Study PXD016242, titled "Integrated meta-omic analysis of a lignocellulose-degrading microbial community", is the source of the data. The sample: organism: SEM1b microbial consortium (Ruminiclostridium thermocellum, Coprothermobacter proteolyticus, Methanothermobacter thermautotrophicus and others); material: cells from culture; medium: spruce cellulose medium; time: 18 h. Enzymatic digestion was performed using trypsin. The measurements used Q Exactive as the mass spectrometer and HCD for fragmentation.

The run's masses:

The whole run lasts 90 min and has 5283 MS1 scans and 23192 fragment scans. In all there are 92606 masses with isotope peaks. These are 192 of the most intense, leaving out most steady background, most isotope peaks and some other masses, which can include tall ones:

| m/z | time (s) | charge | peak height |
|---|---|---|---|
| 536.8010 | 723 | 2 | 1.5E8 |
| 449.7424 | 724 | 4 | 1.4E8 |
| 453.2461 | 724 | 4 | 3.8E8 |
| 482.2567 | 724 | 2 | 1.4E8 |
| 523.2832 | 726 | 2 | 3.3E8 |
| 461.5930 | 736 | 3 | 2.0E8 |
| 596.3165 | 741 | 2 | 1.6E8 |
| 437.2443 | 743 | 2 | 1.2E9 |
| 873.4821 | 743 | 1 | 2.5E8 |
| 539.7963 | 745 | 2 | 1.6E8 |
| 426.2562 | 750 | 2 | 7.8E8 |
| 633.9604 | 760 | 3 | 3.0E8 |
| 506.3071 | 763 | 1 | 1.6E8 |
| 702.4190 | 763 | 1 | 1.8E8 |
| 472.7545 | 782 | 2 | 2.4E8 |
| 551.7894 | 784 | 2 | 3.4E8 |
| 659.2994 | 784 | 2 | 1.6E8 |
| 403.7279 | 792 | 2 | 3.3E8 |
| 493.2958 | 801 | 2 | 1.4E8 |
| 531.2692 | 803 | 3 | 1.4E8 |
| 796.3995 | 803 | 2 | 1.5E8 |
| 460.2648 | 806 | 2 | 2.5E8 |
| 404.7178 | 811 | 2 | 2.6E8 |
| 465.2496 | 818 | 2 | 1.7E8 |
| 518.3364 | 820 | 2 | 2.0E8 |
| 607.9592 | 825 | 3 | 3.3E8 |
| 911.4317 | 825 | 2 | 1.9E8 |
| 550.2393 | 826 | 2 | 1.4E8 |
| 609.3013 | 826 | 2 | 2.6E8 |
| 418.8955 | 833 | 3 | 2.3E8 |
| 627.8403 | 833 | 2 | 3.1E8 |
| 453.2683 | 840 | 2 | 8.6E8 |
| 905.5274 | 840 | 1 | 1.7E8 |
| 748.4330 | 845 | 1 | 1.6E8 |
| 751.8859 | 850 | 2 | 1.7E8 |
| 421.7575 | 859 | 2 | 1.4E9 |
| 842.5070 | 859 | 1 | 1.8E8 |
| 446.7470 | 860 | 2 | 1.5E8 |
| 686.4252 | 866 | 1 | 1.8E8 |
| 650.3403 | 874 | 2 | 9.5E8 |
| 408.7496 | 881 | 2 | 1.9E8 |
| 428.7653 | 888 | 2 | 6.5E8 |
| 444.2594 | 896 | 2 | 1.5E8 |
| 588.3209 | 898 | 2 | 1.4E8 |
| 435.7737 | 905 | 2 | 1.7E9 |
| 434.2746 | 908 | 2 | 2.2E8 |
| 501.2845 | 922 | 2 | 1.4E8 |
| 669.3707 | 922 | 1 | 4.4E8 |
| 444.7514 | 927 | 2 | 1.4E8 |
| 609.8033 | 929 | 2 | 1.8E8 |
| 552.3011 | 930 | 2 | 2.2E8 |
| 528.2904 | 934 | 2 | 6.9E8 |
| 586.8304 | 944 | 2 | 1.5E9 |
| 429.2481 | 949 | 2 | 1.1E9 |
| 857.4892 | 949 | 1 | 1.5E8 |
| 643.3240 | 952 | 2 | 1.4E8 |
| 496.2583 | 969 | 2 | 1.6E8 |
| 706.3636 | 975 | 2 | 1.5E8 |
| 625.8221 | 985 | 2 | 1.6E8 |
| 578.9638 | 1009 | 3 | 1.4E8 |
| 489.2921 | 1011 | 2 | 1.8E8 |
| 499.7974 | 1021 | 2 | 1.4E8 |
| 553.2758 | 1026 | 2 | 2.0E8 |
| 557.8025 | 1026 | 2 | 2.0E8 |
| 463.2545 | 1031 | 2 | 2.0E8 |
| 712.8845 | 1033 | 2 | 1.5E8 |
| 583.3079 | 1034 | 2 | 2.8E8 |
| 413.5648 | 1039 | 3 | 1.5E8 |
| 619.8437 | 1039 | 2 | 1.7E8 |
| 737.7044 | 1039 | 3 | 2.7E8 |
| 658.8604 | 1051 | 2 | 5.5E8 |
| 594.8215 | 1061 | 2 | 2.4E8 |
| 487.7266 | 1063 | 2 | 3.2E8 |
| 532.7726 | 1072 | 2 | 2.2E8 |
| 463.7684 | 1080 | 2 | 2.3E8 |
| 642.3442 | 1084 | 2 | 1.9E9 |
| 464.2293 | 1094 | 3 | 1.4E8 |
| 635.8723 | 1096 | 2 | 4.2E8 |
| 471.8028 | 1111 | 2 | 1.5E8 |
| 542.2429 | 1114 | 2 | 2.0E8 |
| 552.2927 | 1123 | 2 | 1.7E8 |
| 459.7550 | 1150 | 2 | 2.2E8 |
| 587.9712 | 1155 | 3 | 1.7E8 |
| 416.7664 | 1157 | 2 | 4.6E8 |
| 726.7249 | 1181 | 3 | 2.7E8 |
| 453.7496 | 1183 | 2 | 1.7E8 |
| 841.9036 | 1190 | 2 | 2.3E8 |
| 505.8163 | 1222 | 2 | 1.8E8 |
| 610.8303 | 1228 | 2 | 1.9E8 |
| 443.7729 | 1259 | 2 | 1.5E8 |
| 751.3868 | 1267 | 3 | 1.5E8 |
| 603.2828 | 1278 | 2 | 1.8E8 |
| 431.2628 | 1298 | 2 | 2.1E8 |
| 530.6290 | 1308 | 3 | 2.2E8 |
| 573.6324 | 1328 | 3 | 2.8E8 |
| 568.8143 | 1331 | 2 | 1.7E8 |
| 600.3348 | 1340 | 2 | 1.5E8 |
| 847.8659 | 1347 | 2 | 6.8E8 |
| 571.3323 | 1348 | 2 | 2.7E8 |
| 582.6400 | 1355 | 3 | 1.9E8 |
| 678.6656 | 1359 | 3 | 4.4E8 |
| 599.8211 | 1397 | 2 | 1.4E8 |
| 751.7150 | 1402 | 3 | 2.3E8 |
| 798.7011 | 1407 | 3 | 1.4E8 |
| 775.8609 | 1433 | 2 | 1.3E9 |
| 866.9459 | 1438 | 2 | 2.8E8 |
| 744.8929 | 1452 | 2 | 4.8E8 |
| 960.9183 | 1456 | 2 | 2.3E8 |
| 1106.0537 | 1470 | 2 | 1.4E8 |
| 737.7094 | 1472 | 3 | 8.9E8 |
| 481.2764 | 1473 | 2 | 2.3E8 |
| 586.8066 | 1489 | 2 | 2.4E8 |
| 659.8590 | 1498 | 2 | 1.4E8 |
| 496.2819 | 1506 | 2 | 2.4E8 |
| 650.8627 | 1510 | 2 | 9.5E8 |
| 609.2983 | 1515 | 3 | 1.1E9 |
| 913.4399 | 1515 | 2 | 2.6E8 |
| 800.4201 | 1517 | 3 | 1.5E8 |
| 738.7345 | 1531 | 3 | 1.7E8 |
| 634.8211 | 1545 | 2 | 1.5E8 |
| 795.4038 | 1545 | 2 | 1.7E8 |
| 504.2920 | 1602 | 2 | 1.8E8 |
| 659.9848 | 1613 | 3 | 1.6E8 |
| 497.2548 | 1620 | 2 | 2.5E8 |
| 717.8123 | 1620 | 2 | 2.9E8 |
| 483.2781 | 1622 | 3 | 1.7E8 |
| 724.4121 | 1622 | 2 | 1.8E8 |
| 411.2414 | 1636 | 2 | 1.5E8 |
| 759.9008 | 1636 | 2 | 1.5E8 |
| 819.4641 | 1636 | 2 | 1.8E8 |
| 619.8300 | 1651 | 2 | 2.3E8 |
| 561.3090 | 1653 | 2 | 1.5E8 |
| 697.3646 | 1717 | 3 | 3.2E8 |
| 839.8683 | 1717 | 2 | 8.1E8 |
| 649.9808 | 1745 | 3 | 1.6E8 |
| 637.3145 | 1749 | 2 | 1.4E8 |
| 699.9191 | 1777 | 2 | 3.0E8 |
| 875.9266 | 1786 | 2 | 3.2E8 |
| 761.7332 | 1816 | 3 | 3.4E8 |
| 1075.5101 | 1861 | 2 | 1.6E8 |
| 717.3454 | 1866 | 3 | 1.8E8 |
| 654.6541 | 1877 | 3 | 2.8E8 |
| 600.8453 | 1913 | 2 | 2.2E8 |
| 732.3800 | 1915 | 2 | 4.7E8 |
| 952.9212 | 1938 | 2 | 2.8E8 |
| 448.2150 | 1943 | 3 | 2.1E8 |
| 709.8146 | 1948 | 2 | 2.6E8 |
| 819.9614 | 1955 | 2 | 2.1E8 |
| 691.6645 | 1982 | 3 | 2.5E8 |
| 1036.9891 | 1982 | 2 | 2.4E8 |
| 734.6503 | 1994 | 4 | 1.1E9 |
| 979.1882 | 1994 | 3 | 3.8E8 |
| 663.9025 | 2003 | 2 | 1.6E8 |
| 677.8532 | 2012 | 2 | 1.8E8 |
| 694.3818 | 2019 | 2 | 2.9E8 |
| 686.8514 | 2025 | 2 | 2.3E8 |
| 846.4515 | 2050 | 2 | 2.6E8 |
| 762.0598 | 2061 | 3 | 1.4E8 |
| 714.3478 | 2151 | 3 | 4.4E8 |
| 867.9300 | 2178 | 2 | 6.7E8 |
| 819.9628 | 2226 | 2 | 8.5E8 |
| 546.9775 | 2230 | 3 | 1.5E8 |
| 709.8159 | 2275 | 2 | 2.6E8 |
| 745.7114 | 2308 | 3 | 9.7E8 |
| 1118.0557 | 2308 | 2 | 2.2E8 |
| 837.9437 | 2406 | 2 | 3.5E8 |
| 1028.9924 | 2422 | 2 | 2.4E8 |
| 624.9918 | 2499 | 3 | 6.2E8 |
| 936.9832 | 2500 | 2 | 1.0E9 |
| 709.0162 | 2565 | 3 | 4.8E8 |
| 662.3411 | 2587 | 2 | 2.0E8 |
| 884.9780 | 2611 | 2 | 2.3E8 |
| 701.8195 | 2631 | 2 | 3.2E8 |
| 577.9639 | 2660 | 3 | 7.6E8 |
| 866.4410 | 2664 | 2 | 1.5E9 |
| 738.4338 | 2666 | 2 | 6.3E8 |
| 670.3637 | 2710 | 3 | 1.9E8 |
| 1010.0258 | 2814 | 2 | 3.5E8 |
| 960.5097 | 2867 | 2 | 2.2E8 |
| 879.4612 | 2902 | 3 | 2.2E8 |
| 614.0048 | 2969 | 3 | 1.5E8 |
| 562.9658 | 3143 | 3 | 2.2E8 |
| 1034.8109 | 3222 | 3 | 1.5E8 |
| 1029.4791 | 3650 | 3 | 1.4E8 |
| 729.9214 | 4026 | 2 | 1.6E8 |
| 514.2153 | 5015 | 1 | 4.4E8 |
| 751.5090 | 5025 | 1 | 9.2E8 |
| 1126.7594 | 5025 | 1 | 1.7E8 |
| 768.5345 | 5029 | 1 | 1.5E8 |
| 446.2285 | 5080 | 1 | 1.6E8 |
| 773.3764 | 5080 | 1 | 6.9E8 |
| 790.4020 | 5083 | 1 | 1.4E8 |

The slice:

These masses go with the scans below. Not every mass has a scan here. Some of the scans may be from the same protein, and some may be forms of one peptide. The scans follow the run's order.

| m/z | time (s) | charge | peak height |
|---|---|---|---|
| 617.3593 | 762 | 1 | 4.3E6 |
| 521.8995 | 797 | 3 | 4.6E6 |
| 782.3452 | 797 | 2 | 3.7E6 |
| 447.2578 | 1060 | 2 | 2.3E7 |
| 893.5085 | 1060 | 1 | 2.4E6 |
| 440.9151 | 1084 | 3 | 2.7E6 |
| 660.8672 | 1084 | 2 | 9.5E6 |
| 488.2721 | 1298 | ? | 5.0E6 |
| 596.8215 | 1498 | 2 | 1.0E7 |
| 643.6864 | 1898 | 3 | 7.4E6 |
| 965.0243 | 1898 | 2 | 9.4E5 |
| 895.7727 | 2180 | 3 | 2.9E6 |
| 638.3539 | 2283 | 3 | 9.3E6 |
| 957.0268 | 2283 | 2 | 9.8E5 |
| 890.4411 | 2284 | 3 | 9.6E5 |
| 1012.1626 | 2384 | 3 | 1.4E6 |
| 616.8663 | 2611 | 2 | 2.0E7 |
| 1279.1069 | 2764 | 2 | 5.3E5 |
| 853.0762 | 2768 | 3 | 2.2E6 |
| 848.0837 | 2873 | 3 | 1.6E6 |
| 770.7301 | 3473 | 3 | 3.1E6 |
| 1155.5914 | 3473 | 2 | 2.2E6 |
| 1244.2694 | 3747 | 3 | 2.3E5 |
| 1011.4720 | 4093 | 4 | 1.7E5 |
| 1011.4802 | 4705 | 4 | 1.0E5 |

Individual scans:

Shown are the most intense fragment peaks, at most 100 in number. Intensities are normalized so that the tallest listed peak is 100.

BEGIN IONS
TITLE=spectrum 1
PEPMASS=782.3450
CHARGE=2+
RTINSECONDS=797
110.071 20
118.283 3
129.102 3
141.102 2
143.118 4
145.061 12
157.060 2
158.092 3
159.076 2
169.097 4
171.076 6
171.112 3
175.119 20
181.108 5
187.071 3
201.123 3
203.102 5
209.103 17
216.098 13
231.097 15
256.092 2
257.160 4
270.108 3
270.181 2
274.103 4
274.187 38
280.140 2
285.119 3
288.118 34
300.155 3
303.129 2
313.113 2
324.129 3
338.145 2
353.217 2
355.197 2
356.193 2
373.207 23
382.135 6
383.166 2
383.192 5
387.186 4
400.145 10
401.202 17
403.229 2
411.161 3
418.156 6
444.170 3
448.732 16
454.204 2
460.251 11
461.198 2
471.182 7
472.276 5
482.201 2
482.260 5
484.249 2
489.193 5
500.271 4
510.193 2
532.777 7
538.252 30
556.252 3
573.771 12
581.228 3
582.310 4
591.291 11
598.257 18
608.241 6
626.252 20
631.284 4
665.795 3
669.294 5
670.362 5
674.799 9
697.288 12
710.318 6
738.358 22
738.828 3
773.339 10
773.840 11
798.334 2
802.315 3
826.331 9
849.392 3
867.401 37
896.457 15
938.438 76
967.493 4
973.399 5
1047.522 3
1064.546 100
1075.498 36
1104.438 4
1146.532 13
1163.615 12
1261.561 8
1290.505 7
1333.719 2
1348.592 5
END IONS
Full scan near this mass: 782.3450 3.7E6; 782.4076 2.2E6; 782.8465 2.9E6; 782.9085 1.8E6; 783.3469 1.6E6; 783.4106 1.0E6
Fragment assignments:
110.071  H immonium
145.061  b2
158.092  y1-NH3
159.076  internal-AS
175.119  y1
181.108  internal-AH-CO
187.071  internal-DA
209.103  internal-AH
216.098  b3
256.092  internal-ASD-H2O
257.160  y2-NH3
274.103  internal-ASD
274.187  y2
280.140  internal-AHA
285.119  b4-H2O
303.129  b4
324.129  internal-DAH
338.145  internal-HAE
400.145  b5-H2O
403.229  y3
411.161  internal-SDAH
418.156  b5
460.251  y4
461.198  a6
471.182  b6-H2O
489.193  b6
538.252  y9²⁺
573.771  y10²⁺
581.228  b12²⁺
591.291  y5
598.257  a7
608.241  b7-H2O
626.252  b7
631.284  y11²⁺
665.795  y12-H2O²⁺
669.294  a8
674.799  y12²⁺
697.288  b8
710.318  y13²⁺
738.358  y6
738.828  y14²⁺
773.339  prec-H2O²⁺
773.840  prec-H2O²⁺ 13C
798.334  a9
826.331  b9
849.392  y7-H2O
867.401  y7
938.438  y8
973.399  b10
1075.498  y9
1104.438  b11
1146.532  y10
1261.561  y11
1290.505  b13
1348.592  y12
Call: SGASDAHAEFMGEVR, probability 0.99
Source protein: M18 family aminopeptidase (Cthe_0726, A3DDD2, Acetivibrio thermocellus)
Likely co-fragmented peptide: TEGIVPAPESSHAIR [z=2] - b2 231.097, b3 288.118, b4 401.202, b5 500.271, y6 670.362, y8 896.457, y9 967.493, y10 1064.546, y11 1163.615, y13 1333.719

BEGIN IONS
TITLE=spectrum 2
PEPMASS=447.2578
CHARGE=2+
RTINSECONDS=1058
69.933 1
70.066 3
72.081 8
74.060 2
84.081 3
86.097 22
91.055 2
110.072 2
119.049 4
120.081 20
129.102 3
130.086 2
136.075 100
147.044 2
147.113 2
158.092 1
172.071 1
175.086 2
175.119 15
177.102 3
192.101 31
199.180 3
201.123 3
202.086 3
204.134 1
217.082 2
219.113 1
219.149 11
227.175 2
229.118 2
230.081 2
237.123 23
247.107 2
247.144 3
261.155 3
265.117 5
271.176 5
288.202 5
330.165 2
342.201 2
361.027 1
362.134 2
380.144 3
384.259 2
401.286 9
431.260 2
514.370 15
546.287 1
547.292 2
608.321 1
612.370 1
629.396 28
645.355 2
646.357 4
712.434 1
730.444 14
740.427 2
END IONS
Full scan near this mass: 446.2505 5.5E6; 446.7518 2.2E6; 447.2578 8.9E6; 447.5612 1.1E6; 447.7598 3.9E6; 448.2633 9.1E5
Fragment assignments:
74.060  T immonium
86.097  L/I immonium
136.075  Y immonium
158.092  y1-NH3
175.119  y1
199.180  internal-II-CO
201.123  internal-DI-CO
217.082  internal-TD
227.175  internal-II
229.118  internal-DI
237.123  a2
247.107  b2-H2O
265.117  b2
271.176  y2-NH3
288.202  y2
330.165  internal-TDI
342.201  internal-DII
362.134  b3-H2O
380.144  b3
384.259  y3-NH3
401.286  y3
514.370  y4
612.370  y5-NH3
629.396  y5
712.434  y6-H2O
730.444  y6
Call: YTDIILR, probability 0.99
Source protein: M18 family aminopeptidase (Cthe_0726, A3DDD2, Acetivibrio thermocellus)

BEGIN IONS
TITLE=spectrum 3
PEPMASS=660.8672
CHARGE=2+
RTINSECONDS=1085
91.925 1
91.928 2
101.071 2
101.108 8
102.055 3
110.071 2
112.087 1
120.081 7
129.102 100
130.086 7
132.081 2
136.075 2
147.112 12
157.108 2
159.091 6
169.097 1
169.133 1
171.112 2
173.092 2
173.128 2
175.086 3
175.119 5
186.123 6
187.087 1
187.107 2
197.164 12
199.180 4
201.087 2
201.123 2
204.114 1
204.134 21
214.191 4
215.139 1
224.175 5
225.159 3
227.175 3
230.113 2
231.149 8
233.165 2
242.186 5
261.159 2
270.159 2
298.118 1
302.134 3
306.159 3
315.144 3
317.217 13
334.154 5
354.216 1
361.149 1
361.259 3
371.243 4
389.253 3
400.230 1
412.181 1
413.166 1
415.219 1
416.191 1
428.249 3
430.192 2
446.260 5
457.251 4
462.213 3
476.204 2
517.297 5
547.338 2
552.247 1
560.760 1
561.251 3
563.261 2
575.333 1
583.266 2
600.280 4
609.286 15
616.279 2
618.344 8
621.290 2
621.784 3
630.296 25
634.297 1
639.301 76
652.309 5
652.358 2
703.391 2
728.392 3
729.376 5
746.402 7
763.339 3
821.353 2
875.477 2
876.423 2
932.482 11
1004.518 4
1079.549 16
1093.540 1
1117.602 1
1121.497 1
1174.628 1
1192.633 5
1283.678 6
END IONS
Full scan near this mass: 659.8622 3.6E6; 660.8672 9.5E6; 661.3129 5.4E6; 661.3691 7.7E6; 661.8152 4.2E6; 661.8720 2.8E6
Fragment assignments:
101.071  Q immonium
101.108  a1
102.055  E immonium
120.081  F immonium
129.102  y1-H2O
130.086  y1-NH3
147.112  y1
159.091  W immonium
186.123  y2-H2O
187.107  y2-NH3
204.134  y2
214.191  a2
224.175  b2-H2O
225.159  b2-NH3
242.186  b2
302.134  internal-TAE
317.217  y3
361.259  a3
371.243  b3-H2O
389.253  b3
415.219  internal-TAEL
416.191  internal-WQT
428.249  y4-H2O
430.192  internal-QTAE
446.260  y4
462.213  internal-FWQ
517.297  y5
547.338  a4
563.261  internal-FWQT
575.333  b4
618.344  y6
652.358  prec-NH3²⁺
703.391  b5
728.392  y7-H2O
729.376  y7-NH3
746.402  y7
875.477  b7
932.482  y8
1004.518  b8
1079.549  y9
1117.602  b9
1174.628  b10
1192.633  y10
Call: KIFWQTAELGK, probability 0.99
Source protein: M18 family aminopeptidase (Cthe_0726, A3DDD2, Acetivibrio thermocellus)

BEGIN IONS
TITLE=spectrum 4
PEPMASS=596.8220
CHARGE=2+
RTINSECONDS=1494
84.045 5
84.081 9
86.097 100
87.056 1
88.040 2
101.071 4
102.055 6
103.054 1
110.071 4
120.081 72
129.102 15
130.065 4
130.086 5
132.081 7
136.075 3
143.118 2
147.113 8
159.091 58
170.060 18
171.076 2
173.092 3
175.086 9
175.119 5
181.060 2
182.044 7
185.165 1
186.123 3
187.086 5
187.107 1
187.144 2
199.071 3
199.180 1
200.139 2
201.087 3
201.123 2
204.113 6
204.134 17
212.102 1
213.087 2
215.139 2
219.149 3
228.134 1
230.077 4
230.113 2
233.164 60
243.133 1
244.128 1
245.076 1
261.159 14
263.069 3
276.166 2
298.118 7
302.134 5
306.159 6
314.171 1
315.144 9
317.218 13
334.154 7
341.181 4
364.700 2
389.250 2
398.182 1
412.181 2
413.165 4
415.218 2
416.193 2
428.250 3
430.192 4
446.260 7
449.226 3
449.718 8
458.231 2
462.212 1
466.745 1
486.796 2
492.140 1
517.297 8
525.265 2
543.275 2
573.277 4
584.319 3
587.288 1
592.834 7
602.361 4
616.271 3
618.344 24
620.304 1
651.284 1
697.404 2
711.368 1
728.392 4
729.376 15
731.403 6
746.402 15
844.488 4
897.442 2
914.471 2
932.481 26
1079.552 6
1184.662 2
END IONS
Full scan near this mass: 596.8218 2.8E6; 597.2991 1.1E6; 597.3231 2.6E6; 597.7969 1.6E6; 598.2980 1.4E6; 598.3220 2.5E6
Relative to scan 3, the neutral mass is about 128.09 Da lighter. Recurring here: scan 3's y2, y3, y4, y5, y6, y7, y8 and y9. Shifted by that mass: that scan's b3 to 261.159 (b2 here).
Fragment assignments:
84.045  E-H2O immonium
84.081  K-NH3 immonium
86.097  L/I immonium
101.071  Q immonium
102.055  E immonium
120.081  F immonium
129.102  y1-H2O
130.086  y1-NH3
147.113  y1
159.091  W immonium
173.092  internal-TA
186.123  y2-H2O
187.107  y2-NH3
201.087  internal-AE
204.134  y2
212.102  internal-QT-H2O
215.139  internal-EL-CO
230.113  internal-QT
233.164  a2
243.133  internal-EL
261.159  b2
302.134  internal-TAE
306.159  internal-FW-CO
314.171  internal-AEL
315.144  internal-WQ
317.218  y3
334.154  internal-FW
364.700  y7-H2O²⁺
398.182  internal-WQT-H2O
415.218  internal-TAEL
416.193  internal-WQT
428.250  y4-H2O
430.192  internal-QTAE
446.260  y4
458.231  y8-NH3²⁺
462.212  internal-FWQ
466.745  y8²⁺
517.297  y5
618.344  y6
728.392  y7-H2O
729.376  b6-H2O
746.402  y7
914.471  y8-H2O
932.481  y8
1079.552  y9
Call: IFWQTAELGK, probability 0.99
Source protein: M18 family aminopeptidase (Cthe_0726, A3DDD2, Acetivibrio thermocellus)

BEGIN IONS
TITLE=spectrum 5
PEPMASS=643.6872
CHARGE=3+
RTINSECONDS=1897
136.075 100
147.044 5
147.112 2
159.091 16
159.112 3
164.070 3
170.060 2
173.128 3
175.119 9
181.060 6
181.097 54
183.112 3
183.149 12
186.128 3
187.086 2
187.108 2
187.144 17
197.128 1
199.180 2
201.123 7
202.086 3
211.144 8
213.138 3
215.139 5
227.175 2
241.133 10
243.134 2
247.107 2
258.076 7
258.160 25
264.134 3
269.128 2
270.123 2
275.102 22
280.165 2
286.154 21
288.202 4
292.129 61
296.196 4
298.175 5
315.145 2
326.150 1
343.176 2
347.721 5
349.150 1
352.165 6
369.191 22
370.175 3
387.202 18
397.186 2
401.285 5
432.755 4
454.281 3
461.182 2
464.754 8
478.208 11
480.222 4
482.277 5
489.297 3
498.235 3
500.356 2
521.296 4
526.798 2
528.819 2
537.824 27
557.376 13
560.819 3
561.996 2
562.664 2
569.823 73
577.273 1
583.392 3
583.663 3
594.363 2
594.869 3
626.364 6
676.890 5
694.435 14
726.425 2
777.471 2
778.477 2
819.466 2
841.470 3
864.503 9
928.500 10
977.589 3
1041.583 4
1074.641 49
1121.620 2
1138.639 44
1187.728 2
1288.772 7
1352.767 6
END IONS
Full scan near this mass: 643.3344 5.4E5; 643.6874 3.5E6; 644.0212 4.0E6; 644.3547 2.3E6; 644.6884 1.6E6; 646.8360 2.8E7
Fragment assignments:
136.075  Y immonium
159.091  W immonium
173.128  internal-VT-CO
175.119  y1
183.112  internal-VT-H2O
183.149  internal-IP-CO
187.144  internal-TI-CO
197.128  internal-TI-H2O
199.180  internal-II-CO
201.123  internal-VT
211.144  internal-IP
215.139  internal-TI
227.175  internal-II
258.160  internal-WV-CO
264.134  a2
275.102  b2-NH3
280.165  internal-PLS-H2O
286.154  internal-WV
288.202  y2
292.129  b2
298.175  internal-PLS
315.145  internal-QW
347.721  y6²⁺
369.191  internal-WVT-H2O
387.202  internal-WVT
401.285  y3
432.755  y8-CH4SO²⁺
461.182  b3-NH3
464.754  y8²⁺
478.208  b3
489.297  y9-CH4SO²⁺
500.356  y4
521.296  y9²⁺
537.824  y10-CH4SO²⁺
557.376  y5
560.819  y10-H2O²⁺
569.823  y10²⁺
577.273  b4
594.363  y11-CH4SO²⁺
626.364  y11²⁺
676.890  y12²⁺
694.435  y6
726.425  y13²⁺
777.471  y7-CH4SO
819.466  y14²⁺
841.470  y7
864.503  y8-CH4SO
928.500  y8
977.589  y9-CH4SO
1041.583  y9
1074.641  y10-CH4SO
1121.620  y10-NH3
1138.639  y10
1187.728  y11-CH4SO
1288.772  y12-CH4SO
1352.767  y12
Call: YQWVTIPLSM[Oxidation]HGVIIR, probability 0.99
Source protein: M18 family aminopeptidase (Cthe_0726, A3DDD2, Acetivibrio thermocellus)

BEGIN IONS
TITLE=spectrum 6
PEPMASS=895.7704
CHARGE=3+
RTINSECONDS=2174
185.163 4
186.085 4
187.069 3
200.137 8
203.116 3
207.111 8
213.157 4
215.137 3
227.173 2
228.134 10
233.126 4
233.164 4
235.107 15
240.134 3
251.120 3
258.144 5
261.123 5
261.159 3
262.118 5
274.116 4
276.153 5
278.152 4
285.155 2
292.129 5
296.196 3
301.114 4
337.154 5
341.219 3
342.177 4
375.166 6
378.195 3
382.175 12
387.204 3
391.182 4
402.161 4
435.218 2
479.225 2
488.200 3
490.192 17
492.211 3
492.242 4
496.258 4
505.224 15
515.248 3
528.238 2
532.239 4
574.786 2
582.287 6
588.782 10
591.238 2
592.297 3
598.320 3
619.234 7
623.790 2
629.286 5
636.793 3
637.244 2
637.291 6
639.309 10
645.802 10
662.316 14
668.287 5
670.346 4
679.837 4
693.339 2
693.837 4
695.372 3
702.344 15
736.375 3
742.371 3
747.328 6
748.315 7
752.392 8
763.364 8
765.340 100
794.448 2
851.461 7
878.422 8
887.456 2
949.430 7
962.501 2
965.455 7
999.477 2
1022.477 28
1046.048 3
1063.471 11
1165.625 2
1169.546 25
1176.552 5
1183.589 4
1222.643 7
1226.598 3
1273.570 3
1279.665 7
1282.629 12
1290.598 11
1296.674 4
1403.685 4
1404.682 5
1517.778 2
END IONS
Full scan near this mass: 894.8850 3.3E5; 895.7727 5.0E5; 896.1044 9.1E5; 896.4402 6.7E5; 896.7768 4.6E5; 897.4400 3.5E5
Fragment assignments:
187.069  internal-EG
200.137  internal-NL-CO
215.137  internal-IT
227.173  internal-IL
228.134  internal-NL
233.126  internal-PY-CO
233.164  internal-LF-CO
258.144  y2-H2O
261.123  internal-PY
261.159  internal-LF
274.116  internal-FGS-H2O
276.153  y2
292.129  internal-FGS
301.114  internal-GEN
341.219  internal-LNI
342.177  internal-NLN
375.166  internal-PYN
391.182  y3
402.161  internal-TGEN
488.200  y4-NH3
490.192  internal-PYND
492.211  b4
505.224  y4
532.239  b10²⁺
588.782  b11²⁺
598.320  b6-CH4SO
619.234  internal-PYNDE
636.793  b12-H2O²⁺
637.291  b12-NH3²⁺
645.802  b12²⁺
662.316  b6
668.287  y5
693.339  b13-H2O²⁺
693.837  b13-NH3²⁺
702.344  b13²⁺
747.328  y6-H2O
748.315  y6-NH3
763.364  b7
765.340  y6
878.422  y7
949.430  b9
965.455  y8
999.477  b10-CH4SO
1022.477  y9
1063.471  b10
1169.546  y10
1176.552  b11
1226.598  b12-CH4SO
1273.570  b12-NH3
1282.629  y11
1290.598  b12
1403.685  b13
1404.682  b13 13C
Call: KM[Oxidation]SEGITGENLNILFGSIPYNDEK, probability 0.99
Source protein: M18 family aminopeptidase (Cthe_0726, A3DDD2, Acetivibrio thermocellus)

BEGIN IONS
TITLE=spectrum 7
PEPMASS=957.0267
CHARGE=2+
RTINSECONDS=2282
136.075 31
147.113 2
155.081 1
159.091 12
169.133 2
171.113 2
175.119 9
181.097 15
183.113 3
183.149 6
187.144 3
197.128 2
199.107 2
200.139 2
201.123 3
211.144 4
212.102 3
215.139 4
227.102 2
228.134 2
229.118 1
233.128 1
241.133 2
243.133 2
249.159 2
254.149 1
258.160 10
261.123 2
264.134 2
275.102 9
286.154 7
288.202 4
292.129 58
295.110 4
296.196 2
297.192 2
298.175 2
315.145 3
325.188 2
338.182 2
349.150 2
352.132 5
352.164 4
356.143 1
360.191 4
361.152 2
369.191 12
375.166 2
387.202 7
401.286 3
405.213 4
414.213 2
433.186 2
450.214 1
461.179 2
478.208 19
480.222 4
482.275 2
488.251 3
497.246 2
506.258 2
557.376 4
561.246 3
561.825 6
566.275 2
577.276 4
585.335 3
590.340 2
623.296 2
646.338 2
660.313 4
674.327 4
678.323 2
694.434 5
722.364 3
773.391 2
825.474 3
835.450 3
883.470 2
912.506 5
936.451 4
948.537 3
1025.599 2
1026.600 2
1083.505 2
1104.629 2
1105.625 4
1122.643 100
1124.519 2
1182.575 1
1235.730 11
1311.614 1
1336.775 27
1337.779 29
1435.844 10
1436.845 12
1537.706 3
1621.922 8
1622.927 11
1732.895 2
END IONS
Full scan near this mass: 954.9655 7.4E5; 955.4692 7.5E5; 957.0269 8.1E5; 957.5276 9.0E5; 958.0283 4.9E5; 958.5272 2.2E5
Against scan 5, the neutral mass is about 16.00 Da lighter. The peaks in common include that scan's b2, b3, b4, y1, y2, y3, y5 and y6. Moved by the same mass, divided by the ion's charge: that scan's y7 to 825.474, y8 to 912.506, y9 to 1025.599, y10 to 1122.643, y10²⁺ to 561.825.
Fragment assignments:
136.075  Y immonium
159.091  W immonium
175.119  y1
183.113  internal-VT-H2O
183.149  internal-IP-CO
187.144  internal-TI-CO
197.128  internal-TI-H2O
201.123  internal-VT
211.144  internal-IP
215.139  internal-TI
258.160  internal-WV-CO
264.134  a2
275.102  b2-NH3
286.154  internal-WV
288.202  y2
292.129  b2
298.175  internal-PLS
315.145  internal-QW
369.191  internal-WVT-H2O
387.202  internal-WVT
401.286  y3
414.213  internal-QWV
450.214  a3
461.179  b3-NH3
478.208  b3
557.376  y5
561.825  y10²⁺
566.275  internal-PLSMH
577.276  b4
623.296  internal-PLSMHG
660.313  b5-H2O
678.323  b5
694.434  y6
773.391  b6-H2O
825.474  y7
912.506  y8
1025.599  y9
1026.600  y9 13C
1104.629  y10-H2O
1105.625  y10-NH3
1122.643  y10
1235.730  y11
1336.775  y12
1337.779  y12 13C
1435.844  y13
1436.845  y13 13C
1621.922  y14
1622.927  y14 13C
Call: YQWVTIPLSMHGVIIR, probability 0.99
Source protein: M18 family aminopeptidase (Cthe_0726, A3DDD2, Acetivibrio thermocellus)

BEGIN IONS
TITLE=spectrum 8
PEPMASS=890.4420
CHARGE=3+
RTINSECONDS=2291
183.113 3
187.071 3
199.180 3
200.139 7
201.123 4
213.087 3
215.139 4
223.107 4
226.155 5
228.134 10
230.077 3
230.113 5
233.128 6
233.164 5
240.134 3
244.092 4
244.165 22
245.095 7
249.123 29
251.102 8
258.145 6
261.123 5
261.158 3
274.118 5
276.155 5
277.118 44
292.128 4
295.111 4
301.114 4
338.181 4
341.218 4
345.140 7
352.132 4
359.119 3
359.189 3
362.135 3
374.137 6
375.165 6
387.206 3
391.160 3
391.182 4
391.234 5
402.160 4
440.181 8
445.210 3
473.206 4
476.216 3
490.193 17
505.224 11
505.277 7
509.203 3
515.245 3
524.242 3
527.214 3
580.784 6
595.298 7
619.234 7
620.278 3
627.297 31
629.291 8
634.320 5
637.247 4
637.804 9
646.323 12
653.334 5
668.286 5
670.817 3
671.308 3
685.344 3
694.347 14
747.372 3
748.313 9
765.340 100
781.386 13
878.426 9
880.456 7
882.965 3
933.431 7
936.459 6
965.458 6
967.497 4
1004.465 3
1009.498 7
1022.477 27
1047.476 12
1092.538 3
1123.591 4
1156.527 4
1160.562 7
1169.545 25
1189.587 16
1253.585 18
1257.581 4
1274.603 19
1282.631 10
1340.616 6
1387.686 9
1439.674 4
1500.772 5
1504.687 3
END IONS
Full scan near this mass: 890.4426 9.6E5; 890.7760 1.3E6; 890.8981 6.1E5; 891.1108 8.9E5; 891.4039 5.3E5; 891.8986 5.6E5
Against scan 6, the neutral mass is about 15.99 Da lighter. The peaks in common include scan 6's y4, y5, y6, y7, y8, y9, y10 and y11. Shifted by that mass: that scan's b4 to 476.216, b6 to 646.323, b7 to 747.372, b9 to 933.431, b10 to 1047.476.
Fragment assignments:
183.113  internal-SI-H2O
187.071  internal-EG
200.139  internal-NL-CO
201.123  internal-SI
215.139  internal-IT
228.134  internal-NL
230.077  internal-ND
233.128  internal-PY-CO
233.164  internal-LF-CO
244.092  internal-EN
258.145  y2-H2O
261.123  internal-PY
261.158  internal-LF
274.118  internal-FGS-H2O
276.155  y2
292.128  internal-FGS
301.114  internal-GEN
341.218  internal-LNI
359.119  internal-NDE
375.165  internal-PYN
391.182  y3
402.160  internal-TGEN
476.216  b4
490.193  internal-PYND
505.224  y4
524.242  b10²⁺
580.784  b11²⁺
619.234  internal-PYNDE
629.291  b6-NH3
637.804  b12²⁺
646.323  b6
668.286  y5
685.344  b13-H2O²⁺
694.347  b13²⁺
747.372  b7
748.313  y6-NH3
765.340  y6
878.426  y7
933.431  b9
965.458  y8
1004.465  y9-H2O
1022.477  y9
1047.476  b10
1160.562  b11
1169.545  y10
1253.585  b23-NH3²⁺
1257.581  b12-NH3
1274.603  b12
1282.631  y11
1387.686  b13
1500.772  b14
Call: KMSEGITGENLNILFGSIPYNDEK, probability 0.99
Source protein: M18 family aminopeptidase (Cthe_0726, A3DDD2, Acetivibrio thermocellus)

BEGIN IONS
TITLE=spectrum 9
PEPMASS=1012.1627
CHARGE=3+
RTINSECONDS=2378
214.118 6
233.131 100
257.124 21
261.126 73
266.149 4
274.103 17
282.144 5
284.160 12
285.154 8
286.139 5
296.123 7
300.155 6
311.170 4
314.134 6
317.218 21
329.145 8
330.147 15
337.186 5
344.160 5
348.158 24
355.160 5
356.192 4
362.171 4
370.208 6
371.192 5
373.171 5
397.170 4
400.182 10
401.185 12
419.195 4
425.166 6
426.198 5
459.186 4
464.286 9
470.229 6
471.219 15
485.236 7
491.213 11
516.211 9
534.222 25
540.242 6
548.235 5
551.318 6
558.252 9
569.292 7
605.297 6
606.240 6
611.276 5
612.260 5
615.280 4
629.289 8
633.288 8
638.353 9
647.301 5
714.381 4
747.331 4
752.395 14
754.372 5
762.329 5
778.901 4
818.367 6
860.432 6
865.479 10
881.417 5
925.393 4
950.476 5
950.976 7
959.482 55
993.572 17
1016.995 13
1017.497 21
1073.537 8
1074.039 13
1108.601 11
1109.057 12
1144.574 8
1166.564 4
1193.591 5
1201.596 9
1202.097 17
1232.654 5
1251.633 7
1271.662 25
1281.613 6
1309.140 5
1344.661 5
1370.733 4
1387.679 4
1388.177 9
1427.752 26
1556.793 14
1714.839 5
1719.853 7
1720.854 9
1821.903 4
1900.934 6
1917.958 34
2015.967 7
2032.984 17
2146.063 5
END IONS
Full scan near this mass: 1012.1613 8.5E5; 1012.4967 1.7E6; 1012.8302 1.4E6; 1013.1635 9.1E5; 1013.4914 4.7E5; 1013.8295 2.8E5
Fragment assignments:
214.118  internal-VN
233.131  a2
257.124  internal-NAA
261.126  b2
274.103  internal-SAD
284.160  b3-CH4SO
285.154  internal-VNA
286.139  internal-ADV
296.123  internal-DPT-H2O
300.155  internal-AID
314.134  internal-DPT
317.218  y3
329.145  internal-DVN
330.147  b3-H2O
344.160  internal-PTY-H2O
348.158  b3
356.192  internal-VNAA
362.171  internal-PTY
370.208  internal-NAAI
371.192  internal-AAID
373.171  internal-SADV
400.182  internal-ADVN
401.185  b4-H2O
419.195  b4
464.286  y4
491.213  internal-PTYE
516.211  b5-H2O
534.222  b5
548.235  internal-PTYEG
551.318  y5
569.292  b6-CH4SO
605.297  a6
615.280  b6-H2O
633.288  b6
638.353  y6
647.301  internal-PTYEGV
714.381  y13²⁺
747.331  b7
752.395  y7
754.372  b8-CH4SO
778.901  y14²⁺
818.367  b8
860.432  y15²⁺
865.479  y8
950.476  y17-H2O²⁺
950.976  y17-NH3²⁺
959.482  y17²⁺
993.572  y9
1016.995  y18²⁺
1017.497  y18²⁺ 13C
1073.537  y19²⁺
1074.039  y19²⁺ 13C
1108.601  y10
1109.057  y20²⁺
1144.574  y21²⁺
1201.596  y22²⁺
1202.097  y22²⁺ 13C
1271.662  y11
1370.733  y12
1387.679  y26²⁺
1388.177  y26²⁺ 13C
1427.752  y13
1556.793  y14
1719.853  y15
1720.854  y15 13C
1900.934  y17-NH3
1917.958  y17
2015.967  y18-NH3
2032.984  y18
2146.063  y19
Call: M[Oxidation]LSADVNAAIDPTYEGVYDKLNSSFIGK, probability 0.99
Source protein: M18 family aminopeptidase (Cthe_0726, A3DDD2, Acetivibrio thermocellus)

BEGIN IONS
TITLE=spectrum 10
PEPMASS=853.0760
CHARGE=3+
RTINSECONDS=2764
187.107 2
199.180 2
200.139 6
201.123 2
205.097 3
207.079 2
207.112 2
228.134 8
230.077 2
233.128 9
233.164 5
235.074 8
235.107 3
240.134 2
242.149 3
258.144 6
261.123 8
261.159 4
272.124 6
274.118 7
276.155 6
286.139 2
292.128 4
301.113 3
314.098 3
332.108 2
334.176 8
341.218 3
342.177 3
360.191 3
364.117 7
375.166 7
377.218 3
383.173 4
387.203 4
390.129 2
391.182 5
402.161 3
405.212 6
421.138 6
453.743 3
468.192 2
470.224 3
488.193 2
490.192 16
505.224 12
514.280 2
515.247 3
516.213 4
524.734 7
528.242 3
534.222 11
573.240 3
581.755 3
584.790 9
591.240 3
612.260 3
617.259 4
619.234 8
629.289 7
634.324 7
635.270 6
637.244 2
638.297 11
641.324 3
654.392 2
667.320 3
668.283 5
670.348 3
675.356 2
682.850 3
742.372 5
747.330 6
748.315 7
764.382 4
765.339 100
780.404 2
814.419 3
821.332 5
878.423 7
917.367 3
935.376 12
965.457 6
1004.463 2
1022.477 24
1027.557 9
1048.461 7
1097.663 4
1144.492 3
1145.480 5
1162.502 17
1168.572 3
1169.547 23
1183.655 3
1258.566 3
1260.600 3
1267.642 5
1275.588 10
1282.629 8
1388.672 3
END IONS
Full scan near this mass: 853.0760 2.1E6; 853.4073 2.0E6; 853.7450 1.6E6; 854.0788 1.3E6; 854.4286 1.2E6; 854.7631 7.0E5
Compared with scan 6, the neutral mass is about 128.08 Da lighter. Shared peaks include that scan's y4, y5, y6, y7, y8, y9, y10 and y11. Shifted by that mass: scan 6's b6 to 534.222 (b5 here), b7 to 635.270 (b6 here), b9 to 821.332 (b8 here), b10 to 935.376 (b9 here), b11 to 1048.461 (b10 here).
Fragment assignments:
200.139  internal-NL-CO
201.123  internal-SI
205.097  internal-FG
207.079  a2
228.134  internal-NL
230.077  internal-ND
233.128  internal-PY-CO
233.164  internal-LF-CO
235.074  b2
258.144  y2-H2O
261.123  internal-PY
261.159  internal-LF
274.118  internal-FGS-H2O
276.155  y2
292.128  internal-FGS
301.113  internal-GEN
341.218  internal-LNI
342.177  internal-NLN
364.117  b3
375.166  internal-PYN
383.173  y6²⁺
391.182  y3
402.161  internal-TGEN
405.212  internal-LFGS
421.138  b4
470.224  b5-CH4SO
488.193  y4-NH3
490.192  internal-PYND
505.224  y4
516.213  b5-H2O
534.222  b5
617.259  b6-H2O
619.234  internal-PYNDE
635.270  b6
668.283  y5
747.330  y6-H2O
748.315  y6-NH3
765.339  y6
821.332  b8
878.423  y7
917.367  b9-H2O
935.376  b9
965.457  y8
1004.463  y9-H2O
1022.477  y9
1048.461  b10
1144.492  b11-H2O
1145.480  b11-NH3
1162.502  b11
1169.547  y10
1258.566  b12-NH3
1275.588  b12
1282.629  y11
1388.672  b13
Call: M[Oxidation]SEGITGENLNILFGSIPYNDEK, probability 0.99
Source protein: M18 family aminopeptidase (Cthe_0726, A3DDD2, Acetivibrio thermocellus)

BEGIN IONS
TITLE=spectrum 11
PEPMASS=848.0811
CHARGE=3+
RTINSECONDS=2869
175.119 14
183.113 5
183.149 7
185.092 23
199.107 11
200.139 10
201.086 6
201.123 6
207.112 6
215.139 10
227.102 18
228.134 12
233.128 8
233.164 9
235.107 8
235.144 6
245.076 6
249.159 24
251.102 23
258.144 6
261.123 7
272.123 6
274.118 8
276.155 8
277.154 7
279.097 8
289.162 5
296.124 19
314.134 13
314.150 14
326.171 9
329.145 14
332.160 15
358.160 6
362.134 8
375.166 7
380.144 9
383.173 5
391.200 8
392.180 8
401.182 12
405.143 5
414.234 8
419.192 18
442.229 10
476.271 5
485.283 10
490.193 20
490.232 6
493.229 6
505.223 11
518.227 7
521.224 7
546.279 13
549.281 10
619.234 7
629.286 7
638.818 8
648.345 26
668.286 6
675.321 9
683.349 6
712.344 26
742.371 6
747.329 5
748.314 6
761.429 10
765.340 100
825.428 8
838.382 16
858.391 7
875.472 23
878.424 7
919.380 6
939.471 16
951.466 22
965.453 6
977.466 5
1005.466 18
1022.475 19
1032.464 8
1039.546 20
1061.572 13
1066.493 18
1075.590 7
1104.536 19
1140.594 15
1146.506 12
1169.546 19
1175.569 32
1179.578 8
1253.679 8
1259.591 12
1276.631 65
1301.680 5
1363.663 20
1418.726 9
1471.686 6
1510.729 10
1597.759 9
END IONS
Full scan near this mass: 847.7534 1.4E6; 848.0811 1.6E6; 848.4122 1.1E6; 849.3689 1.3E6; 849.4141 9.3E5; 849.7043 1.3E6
Fragment assignments:
258.144  y2-H2O
276.155  y2
375.166  internal-PYN
383.173  y6²⁺
405.143  b4
490.193  internal-PYND
490.232  a5
505.223  y4
518.227  b5
619.234  internal-PYNDE
668.286  y5
747.329  y6-H2O
748.314  y6-NH3
765.340  y6
878.424  y7
919.380  b9
965.453  y8
1022.475  y9
1032.464  b10
1146.506  b11
1169.546  y10
1259.591  b12
Call: MSEGITGENLNILFGSIPYNDEK selected as M+1, probability 0.99
Source protein: M18 family aminopeptidase (Cthe_0726, A3DDD2, Acetivibrio thermocellus)

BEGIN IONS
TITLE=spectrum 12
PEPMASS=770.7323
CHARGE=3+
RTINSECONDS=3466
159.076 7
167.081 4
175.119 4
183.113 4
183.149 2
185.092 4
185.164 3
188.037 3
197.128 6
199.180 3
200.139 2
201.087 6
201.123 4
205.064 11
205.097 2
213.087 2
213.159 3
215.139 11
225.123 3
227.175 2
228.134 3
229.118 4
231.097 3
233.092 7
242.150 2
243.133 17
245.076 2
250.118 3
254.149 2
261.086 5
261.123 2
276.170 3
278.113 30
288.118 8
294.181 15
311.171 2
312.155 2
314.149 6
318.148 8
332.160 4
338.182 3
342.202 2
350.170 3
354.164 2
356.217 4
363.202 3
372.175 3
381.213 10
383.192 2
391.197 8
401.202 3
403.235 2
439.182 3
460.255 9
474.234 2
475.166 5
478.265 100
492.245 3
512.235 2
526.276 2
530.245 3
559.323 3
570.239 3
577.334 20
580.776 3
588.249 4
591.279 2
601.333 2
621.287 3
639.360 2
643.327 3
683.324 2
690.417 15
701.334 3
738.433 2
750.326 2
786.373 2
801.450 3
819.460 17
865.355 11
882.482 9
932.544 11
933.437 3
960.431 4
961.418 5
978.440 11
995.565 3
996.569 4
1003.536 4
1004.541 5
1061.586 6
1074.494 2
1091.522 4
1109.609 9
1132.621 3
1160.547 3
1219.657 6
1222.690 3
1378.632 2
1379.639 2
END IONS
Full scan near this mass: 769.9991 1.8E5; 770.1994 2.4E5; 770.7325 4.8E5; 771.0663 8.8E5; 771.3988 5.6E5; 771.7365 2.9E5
Fragment assignments:
159.076  internal-SA
167.081  internal-PS-H2O
183.113  internal-LS-H2O
185.092  internal-PS
185.164  internal-LV-CO
197.128  internal-VP
199.180  internal-LL-CO
200.139  internal-NI-CO
201.087  internal-AE
201.123  internal-LS
213.087  internal-TE-H2O
213.159  internal-LV
215.139  internal-IT
225.123  internal-EL-H2O
227.175  internal-LL
228.134  internal-NI
229.118  internal-DL
231.097  internal-TE
243.133  internal-EL
245.076  internal-ED
250.118  a2
261.086  b2-NH3
276.170  y2-H2O
278.113  b2
288.118  internal-SAE
294.181  y2
314.149  internal-PSF-H2O
332.160  internal-PSF
342.202  internal-DLL
354.164  internal-ELE-H2O
356.217  internal-LEL
363.202  a3
372.175  internal-ELE
381.213  y3
391.197  b3
401.202  internal-LSAE
460.255  y4-H2O
474.234  b4-H2O
475.166  internal-TEED
478.265  y4
492.245  b4
559.323  y5-H2O
577.334  y5
621.287  b5
690.417  y6
750.326  b6
801.450  y7-H2O
819.460  y7
865.355  b7
932.544  y8
960.431  b8-H2O
961.418  b8-NH3
978.440  b8
1061.586  y9
1074.494  b9-NH3
1091.522  b9
1132.621  y10
1160.547  b10-H2O
1219.657  y11
1378.632  b12
1379.639  b12 13C
Call: YNITEEDLLSAELELVPSFK, probability 0.99
Source protein: M18 family aminopeptidase (Cthe_0726, A3DDD2, Acetivibrio thermocellus)

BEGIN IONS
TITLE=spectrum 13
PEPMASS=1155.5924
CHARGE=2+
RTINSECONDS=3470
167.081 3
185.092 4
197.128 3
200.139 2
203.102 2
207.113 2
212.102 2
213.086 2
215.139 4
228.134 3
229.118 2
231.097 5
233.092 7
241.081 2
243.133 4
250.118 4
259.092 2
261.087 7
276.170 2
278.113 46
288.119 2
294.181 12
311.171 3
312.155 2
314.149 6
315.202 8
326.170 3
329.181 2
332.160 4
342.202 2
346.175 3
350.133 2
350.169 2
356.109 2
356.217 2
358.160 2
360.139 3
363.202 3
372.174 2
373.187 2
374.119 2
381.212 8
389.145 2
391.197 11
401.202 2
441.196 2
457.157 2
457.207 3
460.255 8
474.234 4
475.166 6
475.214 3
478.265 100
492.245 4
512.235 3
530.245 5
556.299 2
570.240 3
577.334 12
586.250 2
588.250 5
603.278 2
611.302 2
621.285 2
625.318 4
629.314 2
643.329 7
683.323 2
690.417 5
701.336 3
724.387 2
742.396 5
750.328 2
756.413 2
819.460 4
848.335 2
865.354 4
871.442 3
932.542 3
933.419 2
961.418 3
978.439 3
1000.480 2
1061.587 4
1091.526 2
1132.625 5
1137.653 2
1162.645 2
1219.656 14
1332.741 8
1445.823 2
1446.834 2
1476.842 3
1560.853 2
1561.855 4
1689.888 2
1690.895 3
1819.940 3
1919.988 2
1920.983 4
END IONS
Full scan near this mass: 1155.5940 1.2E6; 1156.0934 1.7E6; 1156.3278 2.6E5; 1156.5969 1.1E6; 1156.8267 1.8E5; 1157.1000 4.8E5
The same neutral mass as scan 12, at another charge and at about the same time. The peaks in common include scan 12's y4, y5, y6, y7, y8, y9, y10 and y11.
Fragment assignments:
167.081  internal-PS-H2O
185.092  internal-PS
197.128  internal-VP
200.139  internal-NI-CO
203.102  internal-TE-CO
213.086  internal-TE-H2O
215.139  internal-IT
228.134  internal-NI
229.118  internal-DL
231.097  internal-TE
241.081  internal-EE-H2O
243.133  internal-EL
250.118  a2
259.092  internal-EE
261.087  b2-NH3
276.170  y2-H2O
278.113  b2
288.119  internal-SAE
294.181  y2
311.171  internal-NIT-H2O
314.149  internal-PSF-H2O
329.181  internal-NIT
332.160  internal-PSF
342.202  internal-DLL
356.109  internal-EED-H2O
356.217  internal-LEL
358.160  internal-EDL
360.139  internal-TEE
363.202  a3
372.174  internal-ELE
373.187  b3-H2O
374.119  internal-EED
381.212  y3
391.197  b3
401.202  internal-LSAE
460.255  y4-H2O
474.234  b4-H2O
475.166  internal-TEED
475.214  b4-NH3
478.265  y4
492.245  b4
577.334  y5
603.278  b5-H2O
621.285  b5
690.417  y6
750.328  b6
819.460  y7
848.335  b7-NH3
865.354  b7
932.542  y8
961.418  b8-NH3
978.439  b8
1061.587  y9
1091.526  b9
1132.625  y10
1219.656  y11
1332.741  y12
1445.823  y13
1446.834  y13 13C
1560.853  y14
1561.855  y14 13C
1689.888  y15
1690.895  y15 13C
1919.988  y17
1920.983  y17 13C
Call: YNITEEDLLSAELELVPSFK, probability 0.99
Source protein: M18 family aminopeptidase (Cthe_0726, A3DDD2, Acetivibrio thermocellus)

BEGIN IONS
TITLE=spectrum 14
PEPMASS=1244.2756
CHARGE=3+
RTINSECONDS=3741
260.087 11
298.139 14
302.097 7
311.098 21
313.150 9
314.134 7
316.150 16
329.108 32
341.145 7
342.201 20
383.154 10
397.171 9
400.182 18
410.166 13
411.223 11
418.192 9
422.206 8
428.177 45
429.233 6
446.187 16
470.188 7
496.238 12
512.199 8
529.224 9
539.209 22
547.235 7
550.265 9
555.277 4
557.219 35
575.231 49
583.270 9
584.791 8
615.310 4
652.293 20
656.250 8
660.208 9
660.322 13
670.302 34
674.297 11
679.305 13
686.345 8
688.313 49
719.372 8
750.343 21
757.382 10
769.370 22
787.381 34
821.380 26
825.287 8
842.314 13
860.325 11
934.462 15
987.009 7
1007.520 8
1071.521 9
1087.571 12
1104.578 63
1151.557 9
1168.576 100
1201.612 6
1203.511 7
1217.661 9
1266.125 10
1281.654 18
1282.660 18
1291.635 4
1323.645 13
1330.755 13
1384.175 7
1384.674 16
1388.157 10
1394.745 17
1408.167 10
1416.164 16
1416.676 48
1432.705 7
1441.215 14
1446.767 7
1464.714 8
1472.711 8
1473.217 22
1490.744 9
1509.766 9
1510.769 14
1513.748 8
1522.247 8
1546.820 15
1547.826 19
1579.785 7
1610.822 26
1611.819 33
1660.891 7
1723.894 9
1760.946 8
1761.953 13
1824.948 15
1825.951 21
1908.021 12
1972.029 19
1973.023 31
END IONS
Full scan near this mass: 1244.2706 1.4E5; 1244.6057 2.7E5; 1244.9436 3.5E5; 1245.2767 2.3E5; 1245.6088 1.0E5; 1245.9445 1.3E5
Fragment assignments:
260.087  b3
298.139  internal-SVE-H2O
302.097  internal-GED
316.150  internal-SVE
329.108  b4-H2O
342.201  internal-VEI
400.182  internal-AAEQ
418.192  a5
422.206  y3
428.177  b5-H2O
429.233  internal-SVEI
446.187  b5
547.235  a6
550.265  y4
557.219  b6-H2O
575.231  b6
584.791  y10²⁺
615.310  y5-CH4SO
660.322  a7
670.302  b7-H2O
679.305  y5
686.345  y6-CH4SO
688.313  b7
750.343  y6
757.382  y7-CH4SO
769.370  b8-H2O
787.381  b8
821.380  y7
934.462  y8
1007.520  y9-CH4SO
1071.521  y9
1104.578  y10-CH4SO
1151.557  y10-NH3
1168.576  y10
1217.661  y11-CH4SO
1281.654  y11
1282.660  y11 13C
1384.175  y25-CH4SO²⁺
1384.674  y25-CH4SO²⁺ 13C
1394.745  y12
1416.164  y25²⁺
1416.676  y25²⁺ 13C
1472.711  y26²⁺
1473.217  y26²⁺ 13C
1509.766  y13
1510.769  y13 13C
1522.247  y27²⁺
1546.820  y14-CH4SO
1547.826  y14-CH4SO 13C
1610.822  y14
1611.819  y14 13C
1723.894  y15
1760.946  y16-CH4SO
1761.953  y16-CH4SO 13C
1824.948  y16
1825.951  y16 13C
1908.021  y17-CH4SO
1972.029  y17
1973.023  y17 13C
Call: DGSSVEIVIGEDENDTVFTITDLLPHLAAEQM[Oxidation]QK, probability 0.99
Source protein: M18 family aminopeptidase (Cthe_0726, A3DDD2, Acetivibrio thermocellus)

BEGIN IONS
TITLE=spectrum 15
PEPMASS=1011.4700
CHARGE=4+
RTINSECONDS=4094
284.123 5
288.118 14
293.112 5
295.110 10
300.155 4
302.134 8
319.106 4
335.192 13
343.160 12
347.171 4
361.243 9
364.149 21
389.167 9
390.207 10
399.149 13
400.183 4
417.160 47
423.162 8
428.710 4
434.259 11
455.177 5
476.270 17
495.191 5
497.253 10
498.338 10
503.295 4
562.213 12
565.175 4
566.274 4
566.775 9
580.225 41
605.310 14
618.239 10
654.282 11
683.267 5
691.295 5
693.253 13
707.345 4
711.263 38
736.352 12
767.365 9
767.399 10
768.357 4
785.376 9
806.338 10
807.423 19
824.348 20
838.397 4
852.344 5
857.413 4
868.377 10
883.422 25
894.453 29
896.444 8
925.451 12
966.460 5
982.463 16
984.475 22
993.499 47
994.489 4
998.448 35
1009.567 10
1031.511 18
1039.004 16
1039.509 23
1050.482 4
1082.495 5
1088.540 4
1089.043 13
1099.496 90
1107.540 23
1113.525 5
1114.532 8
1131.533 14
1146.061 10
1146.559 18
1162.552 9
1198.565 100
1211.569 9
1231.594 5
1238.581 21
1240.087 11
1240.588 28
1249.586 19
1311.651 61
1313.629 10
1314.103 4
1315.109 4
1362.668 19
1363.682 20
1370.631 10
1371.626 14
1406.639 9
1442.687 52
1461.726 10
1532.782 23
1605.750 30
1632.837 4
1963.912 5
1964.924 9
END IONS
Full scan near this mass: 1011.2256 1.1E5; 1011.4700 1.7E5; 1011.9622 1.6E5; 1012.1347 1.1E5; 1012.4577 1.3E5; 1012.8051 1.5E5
Fragment assignments:
335.192  y3
343.160  b3
347.171  y6-NH3²⁺
400.183  b4
434.259  y4
654.282  b8-H2O
767.365  b9-H2O
768.357  b9-NH3
785.376  b9
807.423  y7
838.397  b10-H2O
894.453  y8
966.460  b11-H2O
982.463  y18²⁺
984.475  b11
1031.511  y9
1039.004  y19²⁺
1039.509  y19²⁺ 13C
1088.540  y20²⁺
1089.043  y20²⁺ 13C
1113.525  b12-H2O
1114.532  b12-H2O 13C
1131.533  b12
1146.061  y21²⁺
1146.559  y21²⁺ 13C
1162.552  y10
1211.569  y22²⁺
1240.087  y23²⁺
1240.588  y23²⁺ 13C
1249.586  y11
1362.668  y12
1363.682  y12 13C
1406.639  y26²⁺
1461.726  y13
1532.782  y14
1963.912  y18
1964.924  y18 13C
Call: VDQGGGGTIAQFVAN[Deamidated]M[Oxidation]GMDVIDC[Carbamidomethyl]GVAVLSMHSPFEVTSK selected as M+1, probability 0.75; or VDQGGGGTIAQFVANM[Oxidation]GMDVIDC[Carbamidomethyl]GVAVLSMHSPFEVTSK selected as M+2, probability 0.15
The 1 Da shift has two readings: isotope or deamidation.
Source protein: M18 family aminopeptidase (Cthe_0726, A3DDD2, Acetivibrio thermocellus)

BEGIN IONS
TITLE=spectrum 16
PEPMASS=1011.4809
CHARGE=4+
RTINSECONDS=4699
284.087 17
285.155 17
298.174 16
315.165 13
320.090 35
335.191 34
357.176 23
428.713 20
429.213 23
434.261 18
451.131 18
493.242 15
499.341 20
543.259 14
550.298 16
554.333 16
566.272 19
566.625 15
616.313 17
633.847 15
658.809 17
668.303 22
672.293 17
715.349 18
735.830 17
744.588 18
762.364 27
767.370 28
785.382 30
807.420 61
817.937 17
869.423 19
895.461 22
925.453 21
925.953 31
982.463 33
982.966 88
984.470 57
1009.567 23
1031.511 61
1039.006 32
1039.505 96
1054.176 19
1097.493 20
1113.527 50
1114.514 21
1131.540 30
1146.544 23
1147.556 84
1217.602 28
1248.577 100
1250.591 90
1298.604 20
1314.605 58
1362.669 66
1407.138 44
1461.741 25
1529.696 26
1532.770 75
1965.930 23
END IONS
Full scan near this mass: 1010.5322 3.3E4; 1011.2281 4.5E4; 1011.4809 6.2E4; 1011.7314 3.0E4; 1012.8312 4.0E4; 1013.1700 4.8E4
Fragment assignments:
285.155  internal-VAN
315.165  a3
320.090  internal-GM[Oxidation]D
335.191  y3
434.261  y4
451.131  internal-MGM[Oxidation]D
672.293  b8
767.370  b9-H2O
785.382  b9
807.420  y7
982.463  y18²⁺
982.966  y18²⁺ 13C
984.470  b11
1031.511  y9
1039.006  y19²⁺
1039.505  y19²⁺ 13C
1113.527  b12-H2O
1114.514  b12-NH3
1131.540  b12
1314.605  y38³⁺
1362.669  y12
1461.741  y13
1529.696  b16-NH3
1532.770  y14
Call: VDQGGGGTIAQFVANMGM[Oxidation]DVIDC[Carbamidomethyl]GVAVLSMHSPFEVTSK selected as M+2, probability 0.45; or VDQGGGGTIAQFVANM[Oxidation]GMDVIDC[Carbamidomethyl]GVAVLSMHSPFEVTSK selected as M+2, probability 0.35; or VDQGGGGTIAQFVAN[Deamidated]M[Oxidation]GMDVIDC[Carbamidomethyl]GVAVLSMHSPFEVTSK selected as M+1, probability 0.05
Source protein: M18 family aminopeptidase (Cthe_0726, A3DDD2, Acetivibrio thermocellus)

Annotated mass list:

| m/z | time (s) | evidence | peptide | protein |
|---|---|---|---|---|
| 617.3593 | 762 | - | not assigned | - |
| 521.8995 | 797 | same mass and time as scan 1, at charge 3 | SGASDAHAEFMGEVR | M18 family aminopeptidase (A3DDD2) |
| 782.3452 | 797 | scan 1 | SGASDAHAEFMGEVR | M18 family aminopeptidase (A3DDD2) |
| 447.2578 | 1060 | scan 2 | YTDIILR | M18 family aminopeptidase (A3DDD2) |
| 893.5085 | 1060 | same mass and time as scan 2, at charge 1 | YTDIILR | M18 family aminopeptidase (A3DDD2) |
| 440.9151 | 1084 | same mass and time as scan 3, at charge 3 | KIFWQTAELGK | M18 family aminopeptidase (A3DDD2) |
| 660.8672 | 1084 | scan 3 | KIFWQTAELGK | M18 family aminopeptidase (A3DDD2) |
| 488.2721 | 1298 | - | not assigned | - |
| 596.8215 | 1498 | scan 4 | IFWQTAELGK | M18 family aminopeptidase (A3DDD2) |
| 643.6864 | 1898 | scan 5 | YQWVTIPLSM[Oxidation]HGVIIR | M18 family aminopeptidase (A3DDD2) |
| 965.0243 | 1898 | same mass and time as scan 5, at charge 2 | YQWVTIPLSM[Oxidation]HGVIIR | M18 family aminopeptidase (A3DDD2) |
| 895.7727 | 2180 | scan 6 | KM[Oxidation]SEGITGENLNILFGSIPYNDEK | M18 family aminopeptidase (A3DDD2) |
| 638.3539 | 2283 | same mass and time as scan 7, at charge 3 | YQWVTIPLSMHGVIIR | M18 family aminopeptidase (A3DDD2) |
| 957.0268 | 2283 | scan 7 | YQWVTIPLSMHGVIIR | M18 family aminopeptidase (A3DDD2) |
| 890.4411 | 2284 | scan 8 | KMSEGITGENLNILFGSIPYNDEK | M18 family aminopeptidase (A3DDD2) |
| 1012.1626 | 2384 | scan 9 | M[Oxidation]LSADVNAAIDPTYEGVYDKLNSSFIGK | M18 family aminopeptidase (A3DDD2) |
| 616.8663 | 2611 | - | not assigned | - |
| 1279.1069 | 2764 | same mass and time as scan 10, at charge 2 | M[Oxidation]SEGITGENLNILFGSIPYNDEK | M18 family aminopeptidase (A3DDD2) |
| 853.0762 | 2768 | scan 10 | M[Oxidation]SEGITGENLNILFGSIPYNDEK | M18 family aminopeptidase (A3DDD2) |
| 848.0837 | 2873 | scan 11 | MSEGITGENLNILFGSIPYNDEK selected as M+1 | M18 family aminopeptidase (A3DDD2) |
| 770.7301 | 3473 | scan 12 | YNITEEDLLSAELELVPSFK | M18 family aminopeptidase (A3DDD2) |
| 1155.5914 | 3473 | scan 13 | YNITEEDLLSAELELVPSFK | M18 family aminopeptidase (A3DDD2) |
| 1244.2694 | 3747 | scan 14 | DGSSVEIVIGEDENDTVFTITDLLPHLAAEQM[Oxidation]QK | M18 family aminopeptidase (A3DDD2) |
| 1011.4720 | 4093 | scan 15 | VDQGGGGTIAQFVAN[Deamidated]M[Oxidation]GMDVIDC[Carbamidomethyl]GVAVLSMHSPFEVTSK selected as M+1 (uncertain) | M18 family aminopeptidase (A3DDD2) |
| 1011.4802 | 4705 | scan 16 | VDQGGGGTIAQFVANMGM[Oxidation]DVIDC[Carbamidomethyl]GVAVLSMHSPFEVTSK selected as M+2 (modification uncertain) | M18 family aminopeptidase (A3DDD2) |

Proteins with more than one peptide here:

- Scans 1, 2, 3, 4, 5, 6, 7, 8, 9, 10, 11, 12, 13, 14, 15 and 16: 11 peptides of M18 family aminopeptidase (Cthe_0726, A3DDD2, Acetivibrio thermocellus). These scans cover residues 170-185, 187-244, 261-280, 357-363, 371-398, 412-426 and 433-482 of its 500 residues.